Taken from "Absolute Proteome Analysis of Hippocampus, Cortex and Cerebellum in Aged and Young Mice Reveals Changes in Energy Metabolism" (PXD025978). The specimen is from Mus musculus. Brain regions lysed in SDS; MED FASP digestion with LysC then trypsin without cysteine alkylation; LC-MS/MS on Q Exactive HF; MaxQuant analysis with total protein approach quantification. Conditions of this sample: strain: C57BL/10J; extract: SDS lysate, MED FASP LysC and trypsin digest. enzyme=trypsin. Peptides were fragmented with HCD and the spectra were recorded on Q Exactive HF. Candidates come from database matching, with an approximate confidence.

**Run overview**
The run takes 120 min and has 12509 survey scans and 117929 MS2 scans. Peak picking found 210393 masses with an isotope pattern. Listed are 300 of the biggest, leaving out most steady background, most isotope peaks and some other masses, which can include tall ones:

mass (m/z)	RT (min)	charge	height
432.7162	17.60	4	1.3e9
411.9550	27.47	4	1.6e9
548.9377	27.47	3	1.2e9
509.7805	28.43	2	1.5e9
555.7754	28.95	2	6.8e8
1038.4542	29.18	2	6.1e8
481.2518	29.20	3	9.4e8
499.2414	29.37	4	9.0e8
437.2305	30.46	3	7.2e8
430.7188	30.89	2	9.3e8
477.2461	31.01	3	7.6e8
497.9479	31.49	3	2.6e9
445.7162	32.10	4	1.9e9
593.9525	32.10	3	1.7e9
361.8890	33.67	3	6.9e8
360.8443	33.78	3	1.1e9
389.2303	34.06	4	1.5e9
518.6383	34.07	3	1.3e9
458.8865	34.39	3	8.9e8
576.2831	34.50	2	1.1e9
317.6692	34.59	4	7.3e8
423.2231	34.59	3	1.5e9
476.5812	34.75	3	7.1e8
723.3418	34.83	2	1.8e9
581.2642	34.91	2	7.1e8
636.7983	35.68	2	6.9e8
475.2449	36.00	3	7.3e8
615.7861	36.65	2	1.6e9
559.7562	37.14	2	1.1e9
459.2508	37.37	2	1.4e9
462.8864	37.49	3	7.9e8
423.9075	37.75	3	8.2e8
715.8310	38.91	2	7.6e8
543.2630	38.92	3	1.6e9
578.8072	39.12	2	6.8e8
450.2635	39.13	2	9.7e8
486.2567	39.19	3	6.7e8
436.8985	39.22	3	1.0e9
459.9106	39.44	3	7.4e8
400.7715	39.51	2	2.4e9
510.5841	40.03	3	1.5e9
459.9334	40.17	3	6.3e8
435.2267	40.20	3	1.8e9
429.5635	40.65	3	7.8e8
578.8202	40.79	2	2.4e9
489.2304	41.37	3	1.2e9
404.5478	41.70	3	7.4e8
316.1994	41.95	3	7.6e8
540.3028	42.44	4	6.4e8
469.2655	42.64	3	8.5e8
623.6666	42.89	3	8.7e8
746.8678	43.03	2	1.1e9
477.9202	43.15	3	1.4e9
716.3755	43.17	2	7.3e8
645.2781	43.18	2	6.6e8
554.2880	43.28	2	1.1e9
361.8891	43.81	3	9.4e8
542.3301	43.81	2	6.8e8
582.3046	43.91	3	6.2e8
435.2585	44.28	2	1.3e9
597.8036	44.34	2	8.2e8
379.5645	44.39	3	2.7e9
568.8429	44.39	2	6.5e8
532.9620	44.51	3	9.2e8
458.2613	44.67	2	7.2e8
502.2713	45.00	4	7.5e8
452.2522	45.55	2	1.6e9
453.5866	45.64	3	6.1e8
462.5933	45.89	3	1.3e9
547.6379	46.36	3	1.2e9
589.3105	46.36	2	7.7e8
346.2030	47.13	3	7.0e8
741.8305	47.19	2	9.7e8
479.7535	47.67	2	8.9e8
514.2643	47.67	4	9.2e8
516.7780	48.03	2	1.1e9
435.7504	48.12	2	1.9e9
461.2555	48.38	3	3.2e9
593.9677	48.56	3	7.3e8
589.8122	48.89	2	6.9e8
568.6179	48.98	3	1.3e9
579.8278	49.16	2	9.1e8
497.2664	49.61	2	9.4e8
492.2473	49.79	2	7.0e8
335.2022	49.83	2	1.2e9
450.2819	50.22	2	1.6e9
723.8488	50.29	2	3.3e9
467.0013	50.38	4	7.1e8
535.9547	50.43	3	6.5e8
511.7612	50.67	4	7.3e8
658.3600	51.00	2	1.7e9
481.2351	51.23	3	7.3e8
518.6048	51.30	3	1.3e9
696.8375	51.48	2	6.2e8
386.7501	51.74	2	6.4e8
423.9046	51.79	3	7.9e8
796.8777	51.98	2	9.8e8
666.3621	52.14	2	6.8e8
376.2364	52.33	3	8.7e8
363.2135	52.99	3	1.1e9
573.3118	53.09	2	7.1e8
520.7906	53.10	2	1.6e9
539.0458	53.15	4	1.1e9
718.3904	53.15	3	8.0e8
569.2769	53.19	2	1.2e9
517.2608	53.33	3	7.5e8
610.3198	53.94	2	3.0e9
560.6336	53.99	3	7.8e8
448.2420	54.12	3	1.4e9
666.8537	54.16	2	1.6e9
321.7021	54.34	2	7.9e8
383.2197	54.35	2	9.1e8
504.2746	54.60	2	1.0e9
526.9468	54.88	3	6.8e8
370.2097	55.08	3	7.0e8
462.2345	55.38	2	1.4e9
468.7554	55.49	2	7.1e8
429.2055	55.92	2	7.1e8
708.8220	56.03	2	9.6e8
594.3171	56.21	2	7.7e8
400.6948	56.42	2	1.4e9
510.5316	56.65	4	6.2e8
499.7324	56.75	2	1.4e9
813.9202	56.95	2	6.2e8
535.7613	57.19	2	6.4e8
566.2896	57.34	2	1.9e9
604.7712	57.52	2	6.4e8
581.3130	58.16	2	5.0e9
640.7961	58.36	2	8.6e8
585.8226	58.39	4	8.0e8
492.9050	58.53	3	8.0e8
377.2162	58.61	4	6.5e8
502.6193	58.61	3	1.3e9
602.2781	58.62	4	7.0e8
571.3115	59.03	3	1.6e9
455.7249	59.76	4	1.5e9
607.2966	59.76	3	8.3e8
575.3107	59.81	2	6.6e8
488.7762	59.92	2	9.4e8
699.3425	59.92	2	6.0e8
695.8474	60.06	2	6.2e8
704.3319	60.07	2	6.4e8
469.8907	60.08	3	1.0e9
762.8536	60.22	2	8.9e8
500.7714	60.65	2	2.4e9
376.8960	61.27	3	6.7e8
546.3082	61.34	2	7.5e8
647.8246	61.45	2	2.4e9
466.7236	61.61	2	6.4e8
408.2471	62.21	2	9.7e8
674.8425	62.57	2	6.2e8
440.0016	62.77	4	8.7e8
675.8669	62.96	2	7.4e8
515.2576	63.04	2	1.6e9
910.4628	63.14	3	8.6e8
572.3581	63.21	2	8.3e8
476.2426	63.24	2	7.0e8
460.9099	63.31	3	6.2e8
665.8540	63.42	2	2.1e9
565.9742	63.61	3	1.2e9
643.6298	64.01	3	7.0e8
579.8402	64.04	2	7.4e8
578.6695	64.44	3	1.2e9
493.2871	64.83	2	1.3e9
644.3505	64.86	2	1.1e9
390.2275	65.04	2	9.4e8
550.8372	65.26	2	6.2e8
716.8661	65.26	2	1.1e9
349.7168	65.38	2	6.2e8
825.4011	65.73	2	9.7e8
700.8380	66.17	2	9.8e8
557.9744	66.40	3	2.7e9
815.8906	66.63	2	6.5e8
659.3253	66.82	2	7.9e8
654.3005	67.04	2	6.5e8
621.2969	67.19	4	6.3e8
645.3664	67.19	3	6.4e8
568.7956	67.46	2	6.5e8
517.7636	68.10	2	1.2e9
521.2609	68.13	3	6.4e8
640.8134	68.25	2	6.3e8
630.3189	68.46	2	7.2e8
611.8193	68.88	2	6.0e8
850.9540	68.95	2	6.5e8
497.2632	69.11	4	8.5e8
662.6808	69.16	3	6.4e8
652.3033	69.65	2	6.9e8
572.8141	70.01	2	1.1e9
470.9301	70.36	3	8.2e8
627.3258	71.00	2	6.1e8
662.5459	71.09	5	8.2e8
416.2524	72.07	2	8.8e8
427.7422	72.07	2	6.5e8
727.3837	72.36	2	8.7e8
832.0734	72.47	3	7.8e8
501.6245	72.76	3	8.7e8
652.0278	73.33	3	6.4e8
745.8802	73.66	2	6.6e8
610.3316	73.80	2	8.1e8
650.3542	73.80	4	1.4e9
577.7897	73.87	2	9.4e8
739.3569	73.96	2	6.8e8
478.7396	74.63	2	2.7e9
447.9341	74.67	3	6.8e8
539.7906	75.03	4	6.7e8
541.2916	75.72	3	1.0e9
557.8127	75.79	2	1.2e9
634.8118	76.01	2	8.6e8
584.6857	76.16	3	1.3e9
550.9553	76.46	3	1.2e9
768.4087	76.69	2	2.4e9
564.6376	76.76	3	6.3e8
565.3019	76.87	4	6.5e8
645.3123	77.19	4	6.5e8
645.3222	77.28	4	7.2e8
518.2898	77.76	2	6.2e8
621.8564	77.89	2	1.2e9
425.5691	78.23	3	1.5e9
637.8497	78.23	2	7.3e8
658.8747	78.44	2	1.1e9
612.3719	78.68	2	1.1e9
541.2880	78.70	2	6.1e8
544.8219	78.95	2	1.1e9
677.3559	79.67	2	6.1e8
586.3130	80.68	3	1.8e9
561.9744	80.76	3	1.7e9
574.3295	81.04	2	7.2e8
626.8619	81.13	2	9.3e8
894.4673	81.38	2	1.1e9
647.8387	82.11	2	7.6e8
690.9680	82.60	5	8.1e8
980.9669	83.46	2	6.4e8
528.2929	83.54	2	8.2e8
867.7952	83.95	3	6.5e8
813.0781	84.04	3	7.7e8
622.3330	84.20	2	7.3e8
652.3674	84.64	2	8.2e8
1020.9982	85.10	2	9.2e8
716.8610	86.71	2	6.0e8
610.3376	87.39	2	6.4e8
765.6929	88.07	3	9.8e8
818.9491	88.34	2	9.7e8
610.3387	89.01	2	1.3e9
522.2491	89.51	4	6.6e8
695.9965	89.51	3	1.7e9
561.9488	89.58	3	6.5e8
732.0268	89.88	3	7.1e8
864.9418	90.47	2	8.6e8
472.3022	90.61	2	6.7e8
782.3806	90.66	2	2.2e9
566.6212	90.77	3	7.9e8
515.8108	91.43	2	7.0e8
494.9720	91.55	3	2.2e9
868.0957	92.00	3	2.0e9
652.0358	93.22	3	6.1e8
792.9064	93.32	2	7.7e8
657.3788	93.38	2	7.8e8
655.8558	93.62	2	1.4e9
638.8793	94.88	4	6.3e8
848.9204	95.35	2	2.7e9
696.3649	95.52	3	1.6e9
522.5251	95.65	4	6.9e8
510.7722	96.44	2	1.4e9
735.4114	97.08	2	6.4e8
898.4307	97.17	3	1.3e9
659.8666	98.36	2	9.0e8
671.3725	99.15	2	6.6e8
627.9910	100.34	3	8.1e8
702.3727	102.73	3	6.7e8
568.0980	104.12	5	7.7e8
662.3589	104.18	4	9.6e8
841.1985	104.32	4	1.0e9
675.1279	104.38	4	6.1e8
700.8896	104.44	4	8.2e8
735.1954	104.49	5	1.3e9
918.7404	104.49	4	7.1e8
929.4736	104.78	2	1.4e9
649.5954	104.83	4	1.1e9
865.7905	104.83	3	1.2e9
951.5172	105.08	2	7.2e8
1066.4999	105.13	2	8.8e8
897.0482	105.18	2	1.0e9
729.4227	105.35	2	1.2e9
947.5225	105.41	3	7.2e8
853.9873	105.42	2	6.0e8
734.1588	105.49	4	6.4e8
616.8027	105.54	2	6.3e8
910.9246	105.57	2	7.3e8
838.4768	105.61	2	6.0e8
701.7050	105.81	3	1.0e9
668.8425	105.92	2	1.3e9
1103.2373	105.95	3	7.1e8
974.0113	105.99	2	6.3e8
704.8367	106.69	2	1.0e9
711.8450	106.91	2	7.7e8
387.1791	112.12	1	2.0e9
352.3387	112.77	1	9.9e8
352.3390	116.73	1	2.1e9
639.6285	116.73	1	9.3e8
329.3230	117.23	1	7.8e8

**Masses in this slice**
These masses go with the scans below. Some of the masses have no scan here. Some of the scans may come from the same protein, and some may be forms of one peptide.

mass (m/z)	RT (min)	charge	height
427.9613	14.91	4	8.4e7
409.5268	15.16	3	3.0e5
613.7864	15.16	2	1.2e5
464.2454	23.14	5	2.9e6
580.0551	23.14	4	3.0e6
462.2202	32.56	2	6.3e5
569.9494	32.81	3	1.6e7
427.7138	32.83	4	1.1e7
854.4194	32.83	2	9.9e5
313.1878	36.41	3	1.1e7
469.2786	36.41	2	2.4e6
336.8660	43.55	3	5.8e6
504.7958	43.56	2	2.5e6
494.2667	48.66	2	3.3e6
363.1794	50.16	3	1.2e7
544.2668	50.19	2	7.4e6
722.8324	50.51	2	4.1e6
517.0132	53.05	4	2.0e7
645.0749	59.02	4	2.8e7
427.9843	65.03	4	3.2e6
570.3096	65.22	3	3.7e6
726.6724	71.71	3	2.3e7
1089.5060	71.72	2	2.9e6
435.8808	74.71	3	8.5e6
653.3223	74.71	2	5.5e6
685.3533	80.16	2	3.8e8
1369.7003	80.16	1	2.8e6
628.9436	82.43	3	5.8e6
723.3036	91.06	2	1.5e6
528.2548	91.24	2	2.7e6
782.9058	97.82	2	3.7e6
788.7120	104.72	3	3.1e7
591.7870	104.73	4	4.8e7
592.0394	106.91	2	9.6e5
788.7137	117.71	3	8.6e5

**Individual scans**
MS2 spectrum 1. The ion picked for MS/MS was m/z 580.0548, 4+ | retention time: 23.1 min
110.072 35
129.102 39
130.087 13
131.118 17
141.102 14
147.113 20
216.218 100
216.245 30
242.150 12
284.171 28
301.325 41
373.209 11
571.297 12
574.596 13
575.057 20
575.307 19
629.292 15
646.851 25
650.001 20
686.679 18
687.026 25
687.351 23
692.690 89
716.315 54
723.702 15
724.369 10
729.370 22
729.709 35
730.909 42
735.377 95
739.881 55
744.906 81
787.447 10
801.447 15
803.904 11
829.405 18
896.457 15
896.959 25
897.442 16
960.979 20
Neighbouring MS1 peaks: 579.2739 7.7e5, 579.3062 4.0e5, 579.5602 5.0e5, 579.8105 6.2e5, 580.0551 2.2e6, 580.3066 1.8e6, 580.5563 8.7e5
Interpretation: IQQRGQGAPAREPVISSEEHK
Match confidence: secure, 99%
From: Cilia- and flagella-associated protein 298 (Cfap298, Q8BL95)
Identified fragments: 147.113 y_1, 284.171 y_2, 629.292 y_5, 716.315 y_6, 829.405 y_7, 739.881 y_13²⁺, 896.457 y_17²⁺, 650.001 y_18³⁺, 692.690 y_19³⁺, 735.377 y_20³⁺, 242.150 b_2, 646.851 b_12²⁺, 744.906 b_14²⁺, 801.447 b_15²⁺, 724.369 b_20³⁺, 129.102 y_1-H2O, 130.087 y_1-NH3, 110.072 immonium H, 896.959 y_17²⁺ isotope

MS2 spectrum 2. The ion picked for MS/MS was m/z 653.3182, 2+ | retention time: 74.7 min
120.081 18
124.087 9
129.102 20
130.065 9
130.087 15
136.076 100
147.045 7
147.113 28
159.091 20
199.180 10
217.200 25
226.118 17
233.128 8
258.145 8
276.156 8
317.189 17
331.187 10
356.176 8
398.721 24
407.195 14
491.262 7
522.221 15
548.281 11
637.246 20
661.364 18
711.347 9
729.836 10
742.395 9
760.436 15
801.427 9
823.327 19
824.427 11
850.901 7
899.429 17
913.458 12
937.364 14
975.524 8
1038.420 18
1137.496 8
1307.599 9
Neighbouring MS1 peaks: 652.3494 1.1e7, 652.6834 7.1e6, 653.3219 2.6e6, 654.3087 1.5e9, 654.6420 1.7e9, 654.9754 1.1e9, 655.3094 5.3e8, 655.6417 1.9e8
Interpretation: FAFRIYDMDK
Match confidence: uncertain, 60%
From: Calcineurin subunit B type 1 (Ppp3r1, Q63810), if the peptide is right
Identified fragments: 147.113 y_1, 913.458 b_7, 129.102 y_1-H2O, 130.087 y_1-NH3, 548.281 int RIYD, 120.081 immonium F, 136.076 immonium Y

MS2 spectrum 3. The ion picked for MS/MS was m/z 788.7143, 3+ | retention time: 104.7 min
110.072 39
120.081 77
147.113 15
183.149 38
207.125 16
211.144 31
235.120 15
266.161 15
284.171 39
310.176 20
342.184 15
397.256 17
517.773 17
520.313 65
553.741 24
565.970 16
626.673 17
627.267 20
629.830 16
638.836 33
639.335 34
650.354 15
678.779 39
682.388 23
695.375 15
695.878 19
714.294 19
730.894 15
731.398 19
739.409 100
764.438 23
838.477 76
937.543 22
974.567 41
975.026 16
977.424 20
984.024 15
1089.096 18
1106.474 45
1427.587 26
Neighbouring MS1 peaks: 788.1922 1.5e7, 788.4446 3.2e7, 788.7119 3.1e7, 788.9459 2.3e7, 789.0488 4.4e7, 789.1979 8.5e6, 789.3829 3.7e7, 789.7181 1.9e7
Interpretation: DGDGRISFEEFCAVVGGLDIHK
Match confidence: secure, 99%
From: Calcineurin subunit B type 1 (Ppp3r1, Q63810)
Identified fragments: 147.113 y_1, 284.171 y_2, 397.256 y_3, 682.388 y_6, 739.409 y_7, 838.477 y_8, 937.543 y_9, 629.830 y_12²⁺, 977.424 b_9, 1106.474 b_10, 553.741 b_10²⁺, 678.779 b_12²⁺, 1427.587 b_13, 714.294 b_13²⁺, 266.161 y_2-H2O, 110.072 immonium H, 120.081 immonium F

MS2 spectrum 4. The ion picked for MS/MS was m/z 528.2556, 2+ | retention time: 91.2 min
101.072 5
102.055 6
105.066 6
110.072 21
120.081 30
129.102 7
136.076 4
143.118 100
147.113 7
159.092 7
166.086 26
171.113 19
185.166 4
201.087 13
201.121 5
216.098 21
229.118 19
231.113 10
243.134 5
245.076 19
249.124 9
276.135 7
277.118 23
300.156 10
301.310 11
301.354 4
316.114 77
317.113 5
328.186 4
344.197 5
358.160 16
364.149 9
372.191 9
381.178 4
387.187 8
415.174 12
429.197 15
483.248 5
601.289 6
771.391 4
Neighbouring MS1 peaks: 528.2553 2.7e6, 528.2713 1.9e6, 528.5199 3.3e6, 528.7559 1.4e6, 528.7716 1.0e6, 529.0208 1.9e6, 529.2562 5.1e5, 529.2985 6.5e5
Interpretation: EFIEGVSQF
Match confidence: outside chance, 35%
From: Calcineurin subunit B type 1 (Ppp3r1, Q63810), if the peptide is right
Identified fragments: 166.086 y_1, 381.178 y_3, 277.118 b_2, 276.135 y_2-H2O, 364.149 y_3-NH3, 372.191 b_3-H2O, 102.055 a_1, 249.124 a_2, 101.072 immonium Q, 120.081 immonium F

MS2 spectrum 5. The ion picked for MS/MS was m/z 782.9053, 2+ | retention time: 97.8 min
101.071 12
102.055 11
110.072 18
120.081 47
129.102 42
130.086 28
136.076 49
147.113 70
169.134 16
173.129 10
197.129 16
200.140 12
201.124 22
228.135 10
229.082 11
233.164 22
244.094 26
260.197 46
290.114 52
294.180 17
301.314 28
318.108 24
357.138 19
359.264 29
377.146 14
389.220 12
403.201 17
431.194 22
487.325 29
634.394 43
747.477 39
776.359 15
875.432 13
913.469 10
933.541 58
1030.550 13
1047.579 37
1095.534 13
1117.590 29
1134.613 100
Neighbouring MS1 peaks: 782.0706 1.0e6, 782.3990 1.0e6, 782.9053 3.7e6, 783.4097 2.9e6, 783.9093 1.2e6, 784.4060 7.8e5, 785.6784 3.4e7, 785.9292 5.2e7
Interpretation: D(-18.01)GYISNGELFQVLK
Match confidence: probable, 85%
From: Calcineurin subunit B type 1 (Ppp3r1, Q63810)
Identified fragments: 147.113 y_1, 260.197 y_2, 359.264 y_3, 487.325 y_4, 634.394 y_5, 747.477 y_6, 933.541 y_8, 1047.579 y_9, 1134.613 y_10, 318.108 b_3, 431.194 b_4, 129.102 y_1-H2O, 130.086 y_1-NH3, 1030.550 y_9-NH3, 1117.590 y_10-NH3, 290.114 a_3, 403.201 a_4, 173.129 int IS-CO, 200.140 int QV-CO, 201.124 int IS, 228.135 int QV, 389.220 int LFQ, 101.071 immonium Q, 102.055 immonium E, 120.081 immonium F, 136.076 immonium Y

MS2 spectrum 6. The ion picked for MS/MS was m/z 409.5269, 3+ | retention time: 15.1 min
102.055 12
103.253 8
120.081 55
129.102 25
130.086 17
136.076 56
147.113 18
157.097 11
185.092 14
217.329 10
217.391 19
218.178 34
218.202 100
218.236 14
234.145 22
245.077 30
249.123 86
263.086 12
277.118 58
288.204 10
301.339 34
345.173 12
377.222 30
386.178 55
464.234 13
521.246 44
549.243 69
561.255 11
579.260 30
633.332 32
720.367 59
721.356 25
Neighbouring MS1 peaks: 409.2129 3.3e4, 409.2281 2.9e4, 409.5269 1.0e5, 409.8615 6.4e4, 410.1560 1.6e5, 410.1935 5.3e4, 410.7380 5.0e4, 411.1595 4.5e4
Interpretation: RGDGYVDTESK
Match confidence: secure, 99%
From: Selenoprotein W (Selenow, P63300)
Identified fragments: 147.113 y_1, 234.145 y_2, 464.234 y_4, 579.260 y_5, 386.178 b_4, 549.243 b_5, 129.102 y_1-H2O, 130.086 y_1-NH3, 345.173 y_3-H2O, 561.255 y_5-H2O, 521.246 a_5, 102.055 immonium E, 136.076 immonium Y

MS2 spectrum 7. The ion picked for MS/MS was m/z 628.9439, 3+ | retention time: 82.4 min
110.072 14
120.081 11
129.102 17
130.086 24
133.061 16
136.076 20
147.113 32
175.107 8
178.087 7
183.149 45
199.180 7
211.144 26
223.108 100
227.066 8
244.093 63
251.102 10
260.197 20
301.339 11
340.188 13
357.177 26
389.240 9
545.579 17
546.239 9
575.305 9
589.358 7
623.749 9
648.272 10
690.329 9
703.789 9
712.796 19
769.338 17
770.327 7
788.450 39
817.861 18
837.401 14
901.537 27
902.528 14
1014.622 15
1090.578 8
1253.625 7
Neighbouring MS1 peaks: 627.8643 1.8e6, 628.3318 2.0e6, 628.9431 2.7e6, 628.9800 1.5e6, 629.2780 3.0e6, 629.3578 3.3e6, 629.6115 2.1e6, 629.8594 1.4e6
Interpretation: SYPLEMCSHFDADEIK
Match confidence: secure, 99%
From: Calcineurin subunit B type 1 (Ppp3r1, Q63810)
Identified fragments: 147.113 y_1, 260.197 y_2, 389.240 y_3, 575.305 y_5, 690.329 y_6, 837.401 y_7, 648.272 y_11²⁺, 712.796 y_12²⁺, 769.338 y_13²⁺, 817.861 y_14²⁺, 545.579 y_14³⁺, 251.102 b_2, 129.102 y_1-H2O, 130.086 y_1-NH3, 703.789 y_12-H2O²⁺, 223.108 a_2, 183.149 int PL-CO, 211.144 int PL, 340.188 int PLE, 110.072 immonium H, 120.081 immonium F, 136.076 immonium Y

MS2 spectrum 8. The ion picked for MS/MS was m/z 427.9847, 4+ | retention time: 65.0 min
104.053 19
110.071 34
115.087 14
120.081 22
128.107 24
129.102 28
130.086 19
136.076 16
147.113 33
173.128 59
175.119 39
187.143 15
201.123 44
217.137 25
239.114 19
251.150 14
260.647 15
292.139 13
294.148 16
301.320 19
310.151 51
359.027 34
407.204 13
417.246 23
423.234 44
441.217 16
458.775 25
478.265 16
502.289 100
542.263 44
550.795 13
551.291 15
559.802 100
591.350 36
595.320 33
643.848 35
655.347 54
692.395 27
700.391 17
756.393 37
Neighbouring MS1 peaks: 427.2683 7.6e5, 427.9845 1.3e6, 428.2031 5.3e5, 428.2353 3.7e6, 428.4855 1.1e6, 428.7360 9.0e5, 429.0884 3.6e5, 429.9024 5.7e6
Interpretation: ATHLPADSMRIVLER
Match confidence: secure, 99%
From: Ubiquitin carboxyl-terminal hydrolase 47 (Usp47, Q8BY87)
Identified fragments: 175.119 y_1, 417.246 y_3, 458.775 y_7²⁺, 502.289 y_8²⁺, 559.802 y_9²⁺, 595.320 y_10²⁺, 643.848 y_11²⁺, 700.391 y_12²⁺, 310.151 b_3, 423.234 b_4, 260.647 b_5²⁺, 550.795 y_9-H2O²⁺, 551.291 y_9-NH3²⁺, 292.139 b_3-H2O, 239.114 int TH, 251.150 int HL, 104.053 immonium M, 110.071 immonium H

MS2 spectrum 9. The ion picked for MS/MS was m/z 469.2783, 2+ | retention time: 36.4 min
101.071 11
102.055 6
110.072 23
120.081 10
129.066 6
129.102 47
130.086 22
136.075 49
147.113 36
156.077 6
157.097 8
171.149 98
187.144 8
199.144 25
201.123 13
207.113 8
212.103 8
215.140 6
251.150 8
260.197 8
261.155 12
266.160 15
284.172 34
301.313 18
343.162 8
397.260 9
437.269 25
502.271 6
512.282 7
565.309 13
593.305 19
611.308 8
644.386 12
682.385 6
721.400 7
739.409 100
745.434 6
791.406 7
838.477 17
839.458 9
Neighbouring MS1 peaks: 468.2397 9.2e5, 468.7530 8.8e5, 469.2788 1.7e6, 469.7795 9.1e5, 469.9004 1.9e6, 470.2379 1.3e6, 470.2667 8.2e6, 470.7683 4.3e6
Relative to scan 3, this peptide measures about 1426.58 Da lighter. Shared peaks include that scan's y_1, y_2, y_6, y_7 and y_8.
Interpretation: VVGGLDIHK
Match confidence: secure, 99%
From: Calcineurin subunit B type 1 (Ppp3r1, Q63810)
Identified fragments: 147.113 y_1, 284.172 y_2, 512.282 y_4, 682.385 y_6, 739.409 y_7, 838.477 y_8, 199.144 b_2, 129.102 y_1-H2O, 130.086 y_1-NH3, 266.160 y_2-H2O, 721.400 y_7-H2O, 171.149 a_2, 157.097 int VG, 251.150 int IH, 343.162 int GGLD, 110.072 immonium H

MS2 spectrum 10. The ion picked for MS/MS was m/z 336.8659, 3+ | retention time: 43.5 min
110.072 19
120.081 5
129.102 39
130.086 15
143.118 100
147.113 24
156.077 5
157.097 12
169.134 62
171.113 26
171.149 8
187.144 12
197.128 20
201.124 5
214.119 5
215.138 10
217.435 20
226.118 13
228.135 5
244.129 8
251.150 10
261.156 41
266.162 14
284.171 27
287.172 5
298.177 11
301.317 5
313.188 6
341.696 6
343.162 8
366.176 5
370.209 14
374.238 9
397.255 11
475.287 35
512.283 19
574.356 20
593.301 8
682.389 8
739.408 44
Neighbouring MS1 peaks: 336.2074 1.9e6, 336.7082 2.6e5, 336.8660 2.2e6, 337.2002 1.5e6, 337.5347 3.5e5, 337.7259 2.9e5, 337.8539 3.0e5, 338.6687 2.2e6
Against scan 9, this peptide measures about 71.03 Da heavier. Shared peaks include that scan's y_1, y_2, y_4, y_6 and y_7.
Interpretation: AVVGGLDIHK
Match confidence: secure, 99%
From: Calcineurin subunit B type 1 (Ppp3r1, Q63810)
Identified fragments: 147.113 y_1, 284.171 y_2, 397.255 y_3, 512.283 y_4, 313.188 y_5²⁺, 682.389 y_6, 341.696 y_6²⁺, 739.408 y_7, 370.209 y_7²⁺, 171.113 b_2, 129.102 y_1-H2O, 130.086 y_1-NH3, 266.162 y_2-H2O, 143.118 a_2, 157.097 int VG, 214.119 int VGG, 228.135 int GGL, 251.150 int IH, 343.162 int GGLD, 366.176 int DIH, 110.072 immonium H

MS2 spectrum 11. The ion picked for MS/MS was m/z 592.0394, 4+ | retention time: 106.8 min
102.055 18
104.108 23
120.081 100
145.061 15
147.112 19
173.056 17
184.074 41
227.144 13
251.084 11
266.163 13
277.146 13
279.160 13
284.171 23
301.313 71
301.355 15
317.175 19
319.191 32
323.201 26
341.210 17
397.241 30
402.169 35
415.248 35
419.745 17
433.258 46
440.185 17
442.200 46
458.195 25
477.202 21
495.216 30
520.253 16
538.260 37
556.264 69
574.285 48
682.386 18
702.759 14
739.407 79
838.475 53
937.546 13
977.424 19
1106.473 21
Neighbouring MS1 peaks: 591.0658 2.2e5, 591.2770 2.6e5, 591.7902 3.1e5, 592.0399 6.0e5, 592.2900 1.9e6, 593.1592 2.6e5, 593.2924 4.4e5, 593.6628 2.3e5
Interpretation: DGDGRISFEEFCAVVGGLDIHK as its M+1 isotope
Match confidence: probable, 90%
From: Calcineurin subunit B type 1 (Ppp3r1, Q63810)
Identified fragments: 147.112 y_1, 284.171 y_2, 682.386 y_6, 739.407 y_7, 838.475 y_8, 419.745 y_8²⁺, 937.546 y_9, 173.056 b_2, 977.424 b_9, 1106.473 b_10, 145.061 a_2, 102.055 immonium E, 120.081 immonium F

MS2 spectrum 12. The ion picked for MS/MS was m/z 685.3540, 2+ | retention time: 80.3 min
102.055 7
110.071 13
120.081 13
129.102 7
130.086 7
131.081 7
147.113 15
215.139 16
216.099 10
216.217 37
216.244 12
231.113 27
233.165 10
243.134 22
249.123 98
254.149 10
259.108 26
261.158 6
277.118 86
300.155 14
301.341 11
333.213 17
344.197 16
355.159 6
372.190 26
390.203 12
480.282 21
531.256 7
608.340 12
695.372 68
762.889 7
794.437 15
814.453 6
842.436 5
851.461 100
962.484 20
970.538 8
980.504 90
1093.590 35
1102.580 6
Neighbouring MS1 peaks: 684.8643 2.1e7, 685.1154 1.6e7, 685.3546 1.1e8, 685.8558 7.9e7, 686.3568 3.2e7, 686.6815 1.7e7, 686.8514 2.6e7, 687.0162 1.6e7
Interpretation: EFIEGVSQFSVK
Match confidence: secure, 99%
From: Calcineurin subunit B type 1 (Ppp3r1, Q63810)
Identified fragments: 147.113 y_1, 333.213 y_3, 480.282 y_4, 608.340 y_5, 695.372 y_6, 794.437 y_7, 851.461 y_8, 980.504 y_9, 1093.590 y_10, 277.118 b_2, 390.203 b_3, 129.102 y_1-H2O, 130.086 y_1-NH3, 259.108 b_2-H2O, 372.190 b_3-H2O, 102.055 a_1, 249.123 a_2, 215.139 int IE-CO, 216.099 int SQ, 233.165 int FI-CO, 243.134 int IE, 261.158 int FI, 300.155 int IEG, 120.081 immonium F

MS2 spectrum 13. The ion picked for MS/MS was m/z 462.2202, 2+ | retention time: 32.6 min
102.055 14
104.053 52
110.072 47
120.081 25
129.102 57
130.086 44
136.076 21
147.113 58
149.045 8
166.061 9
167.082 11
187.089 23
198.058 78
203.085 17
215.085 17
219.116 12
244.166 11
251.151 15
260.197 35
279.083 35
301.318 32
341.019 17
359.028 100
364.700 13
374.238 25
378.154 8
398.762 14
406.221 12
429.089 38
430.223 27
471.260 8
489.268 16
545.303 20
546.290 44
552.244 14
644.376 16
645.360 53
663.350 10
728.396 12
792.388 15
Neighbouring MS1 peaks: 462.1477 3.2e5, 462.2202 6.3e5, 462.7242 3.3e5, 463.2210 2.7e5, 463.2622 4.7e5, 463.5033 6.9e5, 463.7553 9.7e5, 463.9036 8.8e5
Interpretation: MM(+15.99)VGN(+0.98)NLK
Match confidence: favoured, 75%
Next best: M(+15.99)MVGN(+0.98)NLK (outside chance, 15%); MM(+15.99)VGNN(+0.98)LK (outside chance, 5%)
These differ only in where the modification sits.
From: Calcineurin subunit B type 1 (Ppp3r1, Q63810) (or a close relative)
Identified fragments under the best match: 147.113 y_1, 260.197 y_2, 374.238 y_3, 489.268 y_4, 546.290 y_5, 645.360 y_6, 792.388 y_7, 279.083 b_2, 378.154 b_3, 129.102 y_1-H2O, 130.086 y_1-NH3, 728.396 y_7-CH4SO, 215.085 b_2-CH4SO, 430.223 precursor-CH4SO²⁺, 104.053 immonium M

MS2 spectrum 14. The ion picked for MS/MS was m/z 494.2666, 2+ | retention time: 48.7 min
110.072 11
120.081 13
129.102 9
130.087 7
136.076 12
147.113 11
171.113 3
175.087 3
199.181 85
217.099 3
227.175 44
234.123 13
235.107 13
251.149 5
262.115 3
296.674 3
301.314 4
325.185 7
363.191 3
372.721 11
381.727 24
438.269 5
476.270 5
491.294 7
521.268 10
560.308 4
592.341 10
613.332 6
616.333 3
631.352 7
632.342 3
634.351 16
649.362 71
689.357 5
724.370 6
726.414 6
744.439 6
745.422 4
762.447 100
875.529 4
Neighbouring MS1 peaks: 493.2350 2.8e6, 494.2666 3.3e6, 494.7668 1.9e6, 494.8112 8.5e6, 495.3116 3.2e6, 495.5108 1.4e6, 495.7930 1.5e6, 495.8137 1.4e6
Interpretation: NFLHLTDK
Match confidence: probable, 90%
From: Ubiquitin carboxyl-terminal hydrolase 47 (Usp47, Q8BY87)
Identified fragments: 147.113 y_1, 363.191 y_3, 476.270 y_4, 613.332 y_5, 726.414 y_6, 262.115 b_2, 129.102 y_1-H2O, 130.087 y_1-NH3, 234.123 a_2, 110.072 immonium H, 120.081 immonium F

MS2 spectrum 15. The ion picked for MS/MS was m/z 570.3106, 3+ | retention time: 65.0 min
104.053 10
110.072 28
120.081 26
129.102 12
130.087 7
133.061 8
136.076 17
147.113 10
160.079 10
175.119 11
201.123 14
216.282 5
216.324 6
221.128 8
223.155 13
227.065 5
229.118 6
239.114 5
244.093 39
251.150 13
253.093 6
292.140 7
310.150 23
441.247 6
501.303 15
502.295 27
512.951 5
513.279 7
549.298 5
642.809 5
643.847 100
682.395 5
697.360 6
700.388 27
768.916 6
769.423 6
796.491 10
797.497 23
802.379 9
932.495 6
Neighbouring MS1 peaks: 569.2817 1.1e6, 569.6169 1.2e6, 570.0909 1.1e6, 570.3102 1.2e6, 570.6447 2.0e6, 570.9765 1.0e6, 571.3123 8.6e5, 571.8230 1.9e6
Same neutral mass as scan 8, in a different charge state and at about the same time. Recurring here: that scan's b_3, y_1, y_8²⁺, y_11²⁺ and y_12²⁺.
Interpretation: ATHLPADSMRIVLER
Match confidence: probable, 90%
From: Ubiquitin carboxyl-terminal hydrolase 47 (Usp47, Q8BY87)
Identified fragments: 175.119 y_1, 502.295 y_8²⁺, 643.847 y_11²⁺, 700.388 y_12²⁺, 768.916 y_13²⁺, 512.951 y_13³⁺, 310.150 b_3, 292.140 b_3-H2O, 223.155 int HL-CO, 239.114 int TH, 251.150 int HL, 104.053 immonium M, 110.072 immonium H, 769.423 y_13²⁺ isotope

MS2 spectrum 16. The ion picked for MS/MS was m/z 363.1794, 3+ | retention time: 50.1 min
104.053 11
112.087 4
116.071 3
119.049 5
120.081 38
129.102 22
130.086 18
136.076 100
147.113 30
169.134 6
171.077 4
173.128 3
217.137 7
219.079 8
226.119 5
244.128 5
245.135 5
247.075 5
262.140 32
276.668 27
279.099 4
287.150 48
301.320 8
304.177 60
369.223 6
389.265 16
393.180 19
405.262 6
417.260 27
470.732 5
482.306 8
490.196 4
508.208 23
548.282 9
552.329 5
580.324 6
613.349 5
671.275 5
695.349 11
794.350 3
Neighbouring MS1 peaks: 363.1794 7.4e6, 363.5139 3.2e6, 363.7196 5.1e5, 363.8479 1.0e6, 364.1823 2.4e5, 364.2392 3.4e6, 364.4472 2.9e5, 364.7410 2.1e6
Interpretation: FRIYDMDK
Match confidence: secure, 99%
From: Calcineurin subunit B type 1 (Ppp3r1, Q63810)
Identified fragments: 147.113 y_1, 262.140 y_2, 393.180 y_3, 508.208 y_4, 671.275 y_5, 470.732 y_7²⁺, 304.177 b_2, 417.260 b_3, 580.324 b_4, 695.349 b_5, 129.102 y_1-H2O, 130.086 y_1-NH3, 244.128 y_2-H2O, 490.196 y_4-H2O, 287.150 b_2-NH3, 389.265 a_3, 552.329 a_4, 219.079 int DM-CO, 247.075 int DM, 279.099 int YD, 548.282 int RIYD, 104.053 immonium M, 112.087 immonium R-NH3, 120.081 immonium F, 136.076 immonium Y

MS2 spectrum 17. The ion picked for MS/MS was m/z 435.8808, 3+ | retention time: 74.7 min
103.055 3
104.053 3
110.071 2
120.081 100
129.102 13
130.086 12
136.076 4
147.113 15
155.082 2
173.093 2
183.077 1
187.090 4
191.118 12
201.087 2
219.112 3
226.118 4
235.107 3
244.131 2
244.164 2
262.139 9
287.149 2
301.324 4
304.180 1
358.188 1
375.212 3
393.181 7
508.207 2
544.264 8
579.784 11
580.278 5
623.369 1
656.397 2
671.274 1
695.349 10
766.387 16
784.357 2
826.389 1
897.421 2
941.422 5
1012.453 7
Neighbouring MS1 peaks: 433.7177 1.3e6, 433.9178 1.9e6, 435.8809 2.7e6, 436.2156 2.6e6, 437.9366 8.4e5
Against scan 16, this peptide measures about 218.10 Da heavier. Recurring here: scan 16's y_1, y_2, y_3, y_4 and y_5. Moved by the same mass, divided by the ion's charge: scan 16's y_7²⁺ to 579.784 (y_9²⁺ here).
Interpretation: FAFRIYDMDK
Match confidence: secure, 99%
From: Calcineurin subunit B type 1 (Ppp3r1, Q63810)
Identified fragments: 147.113 y_1, 262.139 y_2, 393.181 y_3, 508.207 y_4, 671.274 y_5, 784.357 y_6, 544.264 y_8²⁺, 579.784 y_9²⁺, 219.112 b_2, 129.102 y_1-H2O, 130.086 y_1-NH3, 244.131 y_2-H2O, 191.118 a_2, 375.212 int AFR, 104.053 immonium M, 120.081 immonium F, 136.076 immonium Y

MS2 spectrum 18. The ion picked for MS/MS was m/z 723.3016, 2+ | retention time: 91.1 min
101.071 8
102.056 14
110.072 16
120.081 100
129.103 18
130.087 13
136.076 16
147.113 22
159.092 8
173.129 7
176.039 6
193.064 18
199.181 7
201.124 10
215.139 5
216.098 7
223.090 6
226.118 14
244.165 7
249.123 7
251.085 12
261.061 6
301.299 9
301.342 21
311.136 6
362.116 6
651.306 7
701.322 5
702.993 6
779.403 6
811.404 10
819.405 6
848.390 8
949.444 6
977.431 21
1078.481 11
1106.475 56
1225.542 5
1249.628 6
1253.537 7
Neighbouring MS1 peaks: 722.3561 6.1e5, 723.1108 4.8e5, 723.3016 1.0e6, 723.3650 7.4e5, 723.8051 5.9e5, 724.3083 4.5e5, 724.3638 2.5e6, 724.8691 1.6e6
Interpretation: DGDGRISFEEFCA
Match confidence: probable, 85%
From: Calcineurin subunit B type 1 (Ppp3r1, Q63810)
Identified fragments: 193.064 y_2, 701.322 b_7, 848.390 b_8, 977.431 b_9, 1106.475 b_10, 1253.537 b_11, 1078.481 a_10, 1225.542 a_11, 173.129 int IS-CO, 201.124 int IS, 223.090 int FC-CO, 251.085 int FC, 102.056 immonium E, 120.081 immonium F

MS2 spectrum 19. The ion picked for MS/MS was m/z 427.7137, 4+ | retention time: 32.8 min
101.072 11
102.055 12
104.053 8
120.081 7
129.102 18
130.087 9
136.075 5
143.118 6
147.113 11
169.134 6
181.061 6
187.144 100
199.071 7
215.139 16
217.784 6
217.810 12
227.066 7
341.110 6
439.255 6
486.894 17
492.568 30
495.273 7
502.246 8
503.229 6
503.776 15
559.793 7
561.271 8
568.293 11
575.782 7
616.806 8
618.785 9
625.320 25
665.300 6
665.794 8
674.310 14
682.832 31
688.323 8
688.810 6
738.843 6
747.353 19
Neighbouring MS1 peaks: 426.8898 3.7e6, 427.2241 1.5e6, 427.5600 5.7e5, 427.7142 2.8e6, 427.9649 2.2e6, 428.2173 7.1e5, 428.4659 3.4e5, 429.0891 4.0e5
Interpretation: TLEDNEERMSRLSK
Match confidence: secure, 99%
From: Glutamate decarboxylase 2 (Gad2, P48320)
Identified fragments: 147.113 y_1, 439.255 y_7²⁺, 503.776 y_8²⁺, 568.293 y_9²⁺, 625.320 y_10²⁺, 682.832 y_11²⁺, 747.353 y_12²⁺, 215.139 b_2, 129.102 y_1-H2O, 130.087 y_1-NH3, 616.806 y_10-NH3²⁺, 738.843 y_12-NH3²⁺, 187.144 a_2, 102.055 immonium E, 104.053 immonium M

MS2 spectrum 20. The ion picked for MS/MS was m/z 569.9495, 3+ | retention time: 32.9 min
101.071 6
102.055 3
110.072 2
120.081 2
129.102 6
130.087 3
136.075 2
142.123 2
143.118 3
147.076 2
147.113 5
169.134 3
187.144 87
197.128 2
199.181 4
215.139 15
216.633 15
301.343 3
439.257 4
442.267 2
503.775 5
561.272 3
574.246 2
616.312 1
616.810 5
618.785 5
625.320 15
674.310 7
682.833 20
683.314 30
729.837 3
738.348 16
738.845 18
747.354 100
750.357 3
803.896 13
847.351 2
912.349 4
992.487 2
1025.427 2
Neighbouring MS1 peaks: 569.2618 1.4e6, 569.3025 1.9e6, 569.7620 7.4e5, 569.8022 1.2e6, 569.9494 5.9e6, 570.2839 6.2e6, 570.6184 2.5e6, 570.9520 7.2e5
Same neutral mass as scan 19, at another charge and at about the same time. Recurring here: that scan's b_2, y_1, y_7²⁺, y_8²⁺, y_10²⁺, y_11²⁺ and y_12²⁺.
Interpretation: TLEDNEERMSRLSK
Match confidence: secure, 99%
From: Glutamate decarboxylase 2 (Gad2, P48320)
Identified fragments: 147.113 y_1, 439.257 y_7²⁺, 503.775 y_8²⁺, 625.320 y_10²⁺, 682.833 y_11²⁺, 747.354 y_12²⁺, 803.896 y_13²⁺, 215.139 b_2, 129.102 y_1-H2O, 130.087 y_1-NH3, 616.312 y_10-H2O²⁺, 616.810 y_10-NH3²⁺, 738.348 y_12-H2O²⁺, 738.845 y_12-NH3²⁺, 197.128 b_2-H2O, 187.144 a_2, 102.055 immonium E

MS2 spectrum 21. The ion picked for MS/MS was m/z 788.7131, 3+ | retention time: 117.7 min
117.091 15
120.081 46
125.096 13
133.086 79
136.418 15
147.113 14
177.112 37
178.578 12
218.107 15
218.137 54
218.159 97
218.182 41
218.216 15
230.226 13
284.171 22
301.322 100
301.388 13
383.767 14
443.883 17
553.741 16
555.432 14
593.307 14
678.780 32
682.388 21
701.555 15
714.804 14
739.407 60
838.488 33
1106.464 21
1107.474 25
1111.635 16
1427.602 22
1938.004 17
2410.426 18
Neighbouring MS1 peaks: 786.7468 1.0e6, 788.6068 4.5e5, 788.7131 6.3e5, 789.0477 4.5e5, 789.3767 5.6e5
Same precursor as scan 3, but 13 min later. The peaks in common include that scan's b_10²⁺, b_12²⁺, b_13, y_1, y_2, y_6, y_7 and y_8.
Interpretation: DGDGRISFEEFCAVVGGLDIHK
Match confidence: probable, 90%
From: Calcineurin subunit B type 1 (Ppp3r1, Q63810)
Identified fragments: 147.113 y_1, 284.171 y_2, 682.388 y_6, 739.407 y_7, 838.488 y_8, 1106.464 b_10, 553.741 b_10²⁺, 678.780 b_12²⁺, 1427.602 b_13, 120.081 immonium F, 1107.474 b_10 isotope

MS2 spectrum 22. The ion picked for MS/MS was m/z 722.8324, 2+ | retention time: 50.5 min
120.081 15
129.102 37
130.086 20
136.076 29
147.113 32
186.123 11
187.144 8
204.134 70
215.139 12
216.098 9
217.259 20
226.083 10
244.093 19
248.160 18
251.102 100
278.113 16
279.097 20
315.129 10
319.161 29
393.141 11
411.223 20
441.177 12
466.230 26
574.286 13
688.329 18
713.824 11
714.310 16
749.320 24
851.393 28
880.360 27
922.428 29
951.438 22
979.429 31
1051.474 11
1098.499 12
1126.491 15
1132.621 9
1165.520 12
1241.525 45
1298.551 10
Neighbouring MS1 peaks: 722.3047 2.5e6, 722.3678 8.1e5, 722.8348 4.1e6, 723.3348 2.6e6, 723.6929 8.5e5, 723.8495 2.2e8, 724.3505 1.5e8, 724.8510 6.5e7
Interpretation: NREGYEMVFDGK
Match confidence: secure, 98%
From: Glutamate decarboxylase 2 (Gad2, P48320)
Identified fragments: 147.113 y_1, 204.134 y_2, 319.161 y_3, 466.230 y_4, 749.320 b_6, 880.360 b_7, 979.429 b_8, 1126.491 b_9, 1241.525 b_10, 1298.551 b_11, 129.102 y_1-H2O, 130.086 y_1-NH3, 186.123 y_2-H2O, 951.438 a_8, 1098.499 a_9, 713.824 precursor-H2O²⁺, 714.310 precursor-NH3²⁺, 120.081 immonium F, 136.076 immonium Y

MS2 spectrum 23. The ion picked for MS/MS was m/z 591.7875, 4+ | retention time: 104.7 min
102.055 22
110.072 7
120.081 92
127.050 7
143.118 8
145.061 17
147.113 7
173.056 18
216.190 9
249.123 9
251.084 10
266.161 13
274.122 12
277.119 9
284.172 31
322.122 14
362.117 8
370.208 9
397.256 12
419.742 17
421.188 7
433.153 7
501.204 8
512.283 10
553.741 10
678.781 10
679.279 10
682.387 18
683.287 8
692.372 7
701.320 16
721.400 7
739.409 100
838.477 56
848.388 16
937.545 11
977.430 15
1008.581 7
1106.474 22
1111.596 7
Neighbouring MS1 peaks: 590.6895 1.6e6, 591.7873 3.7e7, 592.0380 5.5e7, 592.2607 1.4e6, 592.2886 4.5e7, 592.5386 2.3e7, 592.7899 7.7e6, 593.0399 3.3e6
The same neutral mass as scan 3, at another charge and at about the same time. Shared peaks include that scan's b_12²⁺, y_1, y_2, y_3, y_6, y_7, y_8 and y_9.
Interpretation: DGDGRISFEEFCAVVGGLDIHK
Match confidence: secure, 99%
From: Calcineurin subunit B type 1 (Ppp3r1, Q63810)
Identified fragments: 147.113 y_1, 284.172 y_2, 397.256 y_3, 512.283 y_4, 682.387 y_6, 739.409 y_7, 370.208 y_7²⁺, 838.477 y_8, 419.742 y_8²⁺, 937.545 y_9, 1008.581 y_10, 1111.596 y_11, 173.056 b_2, 501.204 b_5, 701.320 b_7, 848.388 b_8, 977.430 b_9, 1106.474 b_10, 553.741 b_10²⁺, 678.781 b_12²⁺, 266.161 y_2-H2O, 721.400 y_7-H2O, 145.061 a_2, 249.123 int FE-CO, 251.084 int FC, 274.122 int CAV, 277.119 int FE, 322.122 int FCA, 421.188 int FCAV, 102.055 immonium E, 110.072 immonium H, 120.081 immonium F, 679.279 b_12²⁺ isotope

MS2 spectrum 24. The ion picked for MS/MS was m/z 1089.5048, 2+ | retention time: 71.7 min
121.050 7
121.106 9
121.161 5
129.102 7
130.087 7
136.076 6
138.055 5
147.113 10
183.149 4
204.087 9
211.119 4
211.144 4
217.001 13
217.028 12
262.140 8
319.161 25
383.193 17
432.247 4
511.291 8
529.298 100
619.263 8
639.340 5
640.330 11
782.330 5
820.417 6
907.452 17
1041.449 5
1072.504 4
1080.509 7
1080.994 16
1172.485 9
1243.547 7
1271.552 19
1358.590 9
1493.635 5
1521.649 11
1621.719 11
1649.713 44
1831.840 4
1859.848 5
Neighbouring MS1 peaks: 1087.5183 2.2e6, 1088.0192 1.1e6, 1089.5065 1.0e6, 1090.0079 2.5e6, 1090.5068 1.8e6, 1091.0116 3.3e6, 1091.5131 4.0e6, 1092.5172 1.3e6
Interpretation: ARMMEYGTTMVSYQPLGDK
Match confidence: secure, 99%
From: Glutamate decarboxylase 2 (Gad2, P48320)
Identified fragments: 147.113 y_1, 262.140 y_2, 319.161 y_3, 432.247 y_4, 529.298 y_5, 820.417 y_7, 907.452 y_8, 619.263 b_5, 782.330 b_6, 1041.449 b_9, 1172.485 b_10, 1271.552 b_11, 1358.590 b_12, 1521.649 b_13, 1649.713 b_14, 1859.848 b_16, 129.102 y_1-H2O, 130.087 y_1-NH3, 511.291 y_5-H2O, 639.340 y_6-H2O, 640.330 y_6-NH3, 211.119 b_2-NH3, 1621.719 a_14, 1080.509 precursor-H2O²⁺, 1080.994 precursor-NH3²⁺, 183.149 int PL-CO, 211.144 int PL, 383.193 int PLGD, 136.076 immonium Y

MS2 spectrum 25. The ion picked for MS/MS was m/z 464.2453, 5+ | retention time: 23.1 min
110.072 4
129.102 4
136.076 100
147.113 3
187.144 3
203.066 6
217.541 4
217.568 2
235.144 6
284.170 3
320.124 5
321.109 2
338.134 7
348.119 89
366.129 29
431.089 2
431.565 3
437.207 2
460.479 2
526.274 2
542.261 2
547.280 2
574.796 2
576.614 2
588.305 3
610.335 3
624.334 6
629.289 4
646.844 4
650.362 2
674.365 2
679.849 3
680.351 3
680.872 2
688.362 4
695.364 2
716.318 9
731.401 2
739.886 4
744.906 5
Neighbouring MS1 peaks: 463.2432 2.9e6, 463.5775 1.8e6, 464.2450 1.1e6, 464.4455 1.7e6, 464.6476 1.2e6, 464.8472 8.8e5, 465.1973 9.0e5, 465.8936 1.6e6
Same neutral mass as scan 1, at another charge and at about the same time. Shared peaks include scan 1's b_12²⁺, b_14²⁺, y_1, y_2, y_5, y_6 and y_13²⁺.
Interpretation: IQQRGQGAPAREPVISSEEHK
Match confidence: probable, 90%
From: Cilia- and flagella-associated protein 298 (Cfap298, Q8BL95)
Identified fragments: 147.113 y_1, 284.170 y_2, 542.261 y_4, 629.289 y_5, 716.318 y_6, 739.886 y_13²⁺, 646.844 b_12²⁺, 431.565 b_12³⁺, 695.364 b_13²⁺, 744.906 b_14²⁺, 129.102 y_1-H2O, 110.072 immonium H

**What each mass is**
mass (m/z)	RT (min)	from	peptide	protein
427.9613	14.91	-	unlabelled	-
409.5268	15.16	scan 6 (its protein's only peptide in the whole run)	RGDGYVDTESK	Selenow (rests on one peptide)
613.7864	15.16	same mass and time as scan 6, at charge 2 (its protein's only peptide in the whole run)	RGDGYVDTESK	Selenow (rests on one peptide)
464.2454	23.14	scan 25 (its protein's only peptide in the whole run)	IQQRGQGAPAREPVISSEEHK	Cfap298 (rests on one peptide)
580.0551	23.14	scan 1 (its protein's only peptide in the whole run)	IQQRGQGAPAREPVISSEEHK	Cfap298 (rests on one peptide)
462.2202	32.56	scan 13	MM(+15.99)VGN(+0.98)NLK (site uncertain)	Ppp3r1 (or a close relative)
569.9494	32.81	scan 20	TLEDNEERMSRLSK	Gad2
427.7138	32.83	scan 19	TLEDNEERMSRLSK	Gad2
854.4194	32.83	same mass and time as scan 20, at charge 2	TLEDNEERMSRLSK	Gad2
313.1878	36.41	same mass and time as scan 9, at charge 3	VVGGLDIHK	Ppp3r1
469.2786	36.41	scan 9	VVGGLDIHK	Ppp3r1
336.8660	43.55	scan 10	AVVGGLDIHK	Ppp3r1
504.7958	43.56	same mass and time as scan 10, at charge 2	AVVGGLDIHK	Ppp3r1
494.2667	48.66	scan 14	NFLHLTDK	Usp47
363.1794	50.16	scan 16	FRIYDMDK	Ppp3r1
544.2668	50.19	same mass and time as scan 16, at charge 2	FRIYDMDK	Ppp3r1
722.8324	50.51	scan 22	NREGYEMVFDGK	Gad2
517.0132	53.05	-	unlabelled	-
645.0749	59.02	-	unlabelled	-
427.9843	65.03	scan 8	ATHLPADSMRIVLER	Usp47
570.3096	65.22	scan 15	ATHLPADSMRIVLER	Usp47
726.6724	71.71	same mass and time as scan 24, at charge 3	ARMMEYGTTMVSYQPLGDK	Gad2
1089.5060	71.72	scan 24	ARMMEYGTTMVSYQPLGDK	Gad2
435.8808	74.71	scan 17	FAFRIYDMDK	Ppp3r1
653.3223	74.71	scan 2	FAFRIYDMDK (uncertain)	Ppp3r1, if the peptide is right
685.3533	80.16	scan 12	EFIEGVSQFSVK	Ppp3r1
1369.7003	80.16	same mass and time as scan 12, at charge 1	EFIEGVSQFSVK	Ppp3r1
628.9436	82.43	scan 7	SYPLEMCSHFDADEIK	Ppp3r1
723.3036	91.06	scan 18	DGDGRISFEEFCA	Ppp3r1
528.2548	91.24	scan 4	EFIEGVSQF (only a guess)	Ppp3r1, if the peptide is right
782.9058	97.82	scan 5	D(-18.01)GYISNGELFQVLK	Ppp3r1
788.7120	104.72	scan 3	DGDGRISFEEFCAVVGGLDIHK	Ppp3r1
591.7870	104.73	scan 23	DGDGRISFEEFCAVVGGLDIHK	Ppp3r1
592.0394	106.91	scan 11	DGDGRISFEEFCAVVGGLDIHK as its M+1 isotope	Ppp3r1
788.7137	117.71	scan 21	DGDGRISFEEFCAVVGGLDIHK	Ppp3r1

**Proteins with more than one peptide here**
- Scans 3, 5, 7, 9, 10, 11, 12, 13, 16, 17, 18, 21 and 23: 10 peptides of Calcineurin subunit B type 1 (Ppp3r1, Q63810). These scans cover residues 6-21, 74-85, 94-125 and 143-164 of its 170 residues. 1 of the peptides could also come from a close relative. Scans 2 and 4 may belong here too.
- Scans 8, 14 and 15: 2 peptides of Ubiquitin carboxyl-terminal hydrolase 47 (Usp47, Q8BY87). These scans cover residues 123-130 and 752-766 of its 1376 residues.
- Scans 19, 20, 22 and 24: 3 peptides of Glutamate decarboxylase 2 (Gad2, P48320). These scans cover residues 487-498, 515-528 and 535-553 of its 585 residues.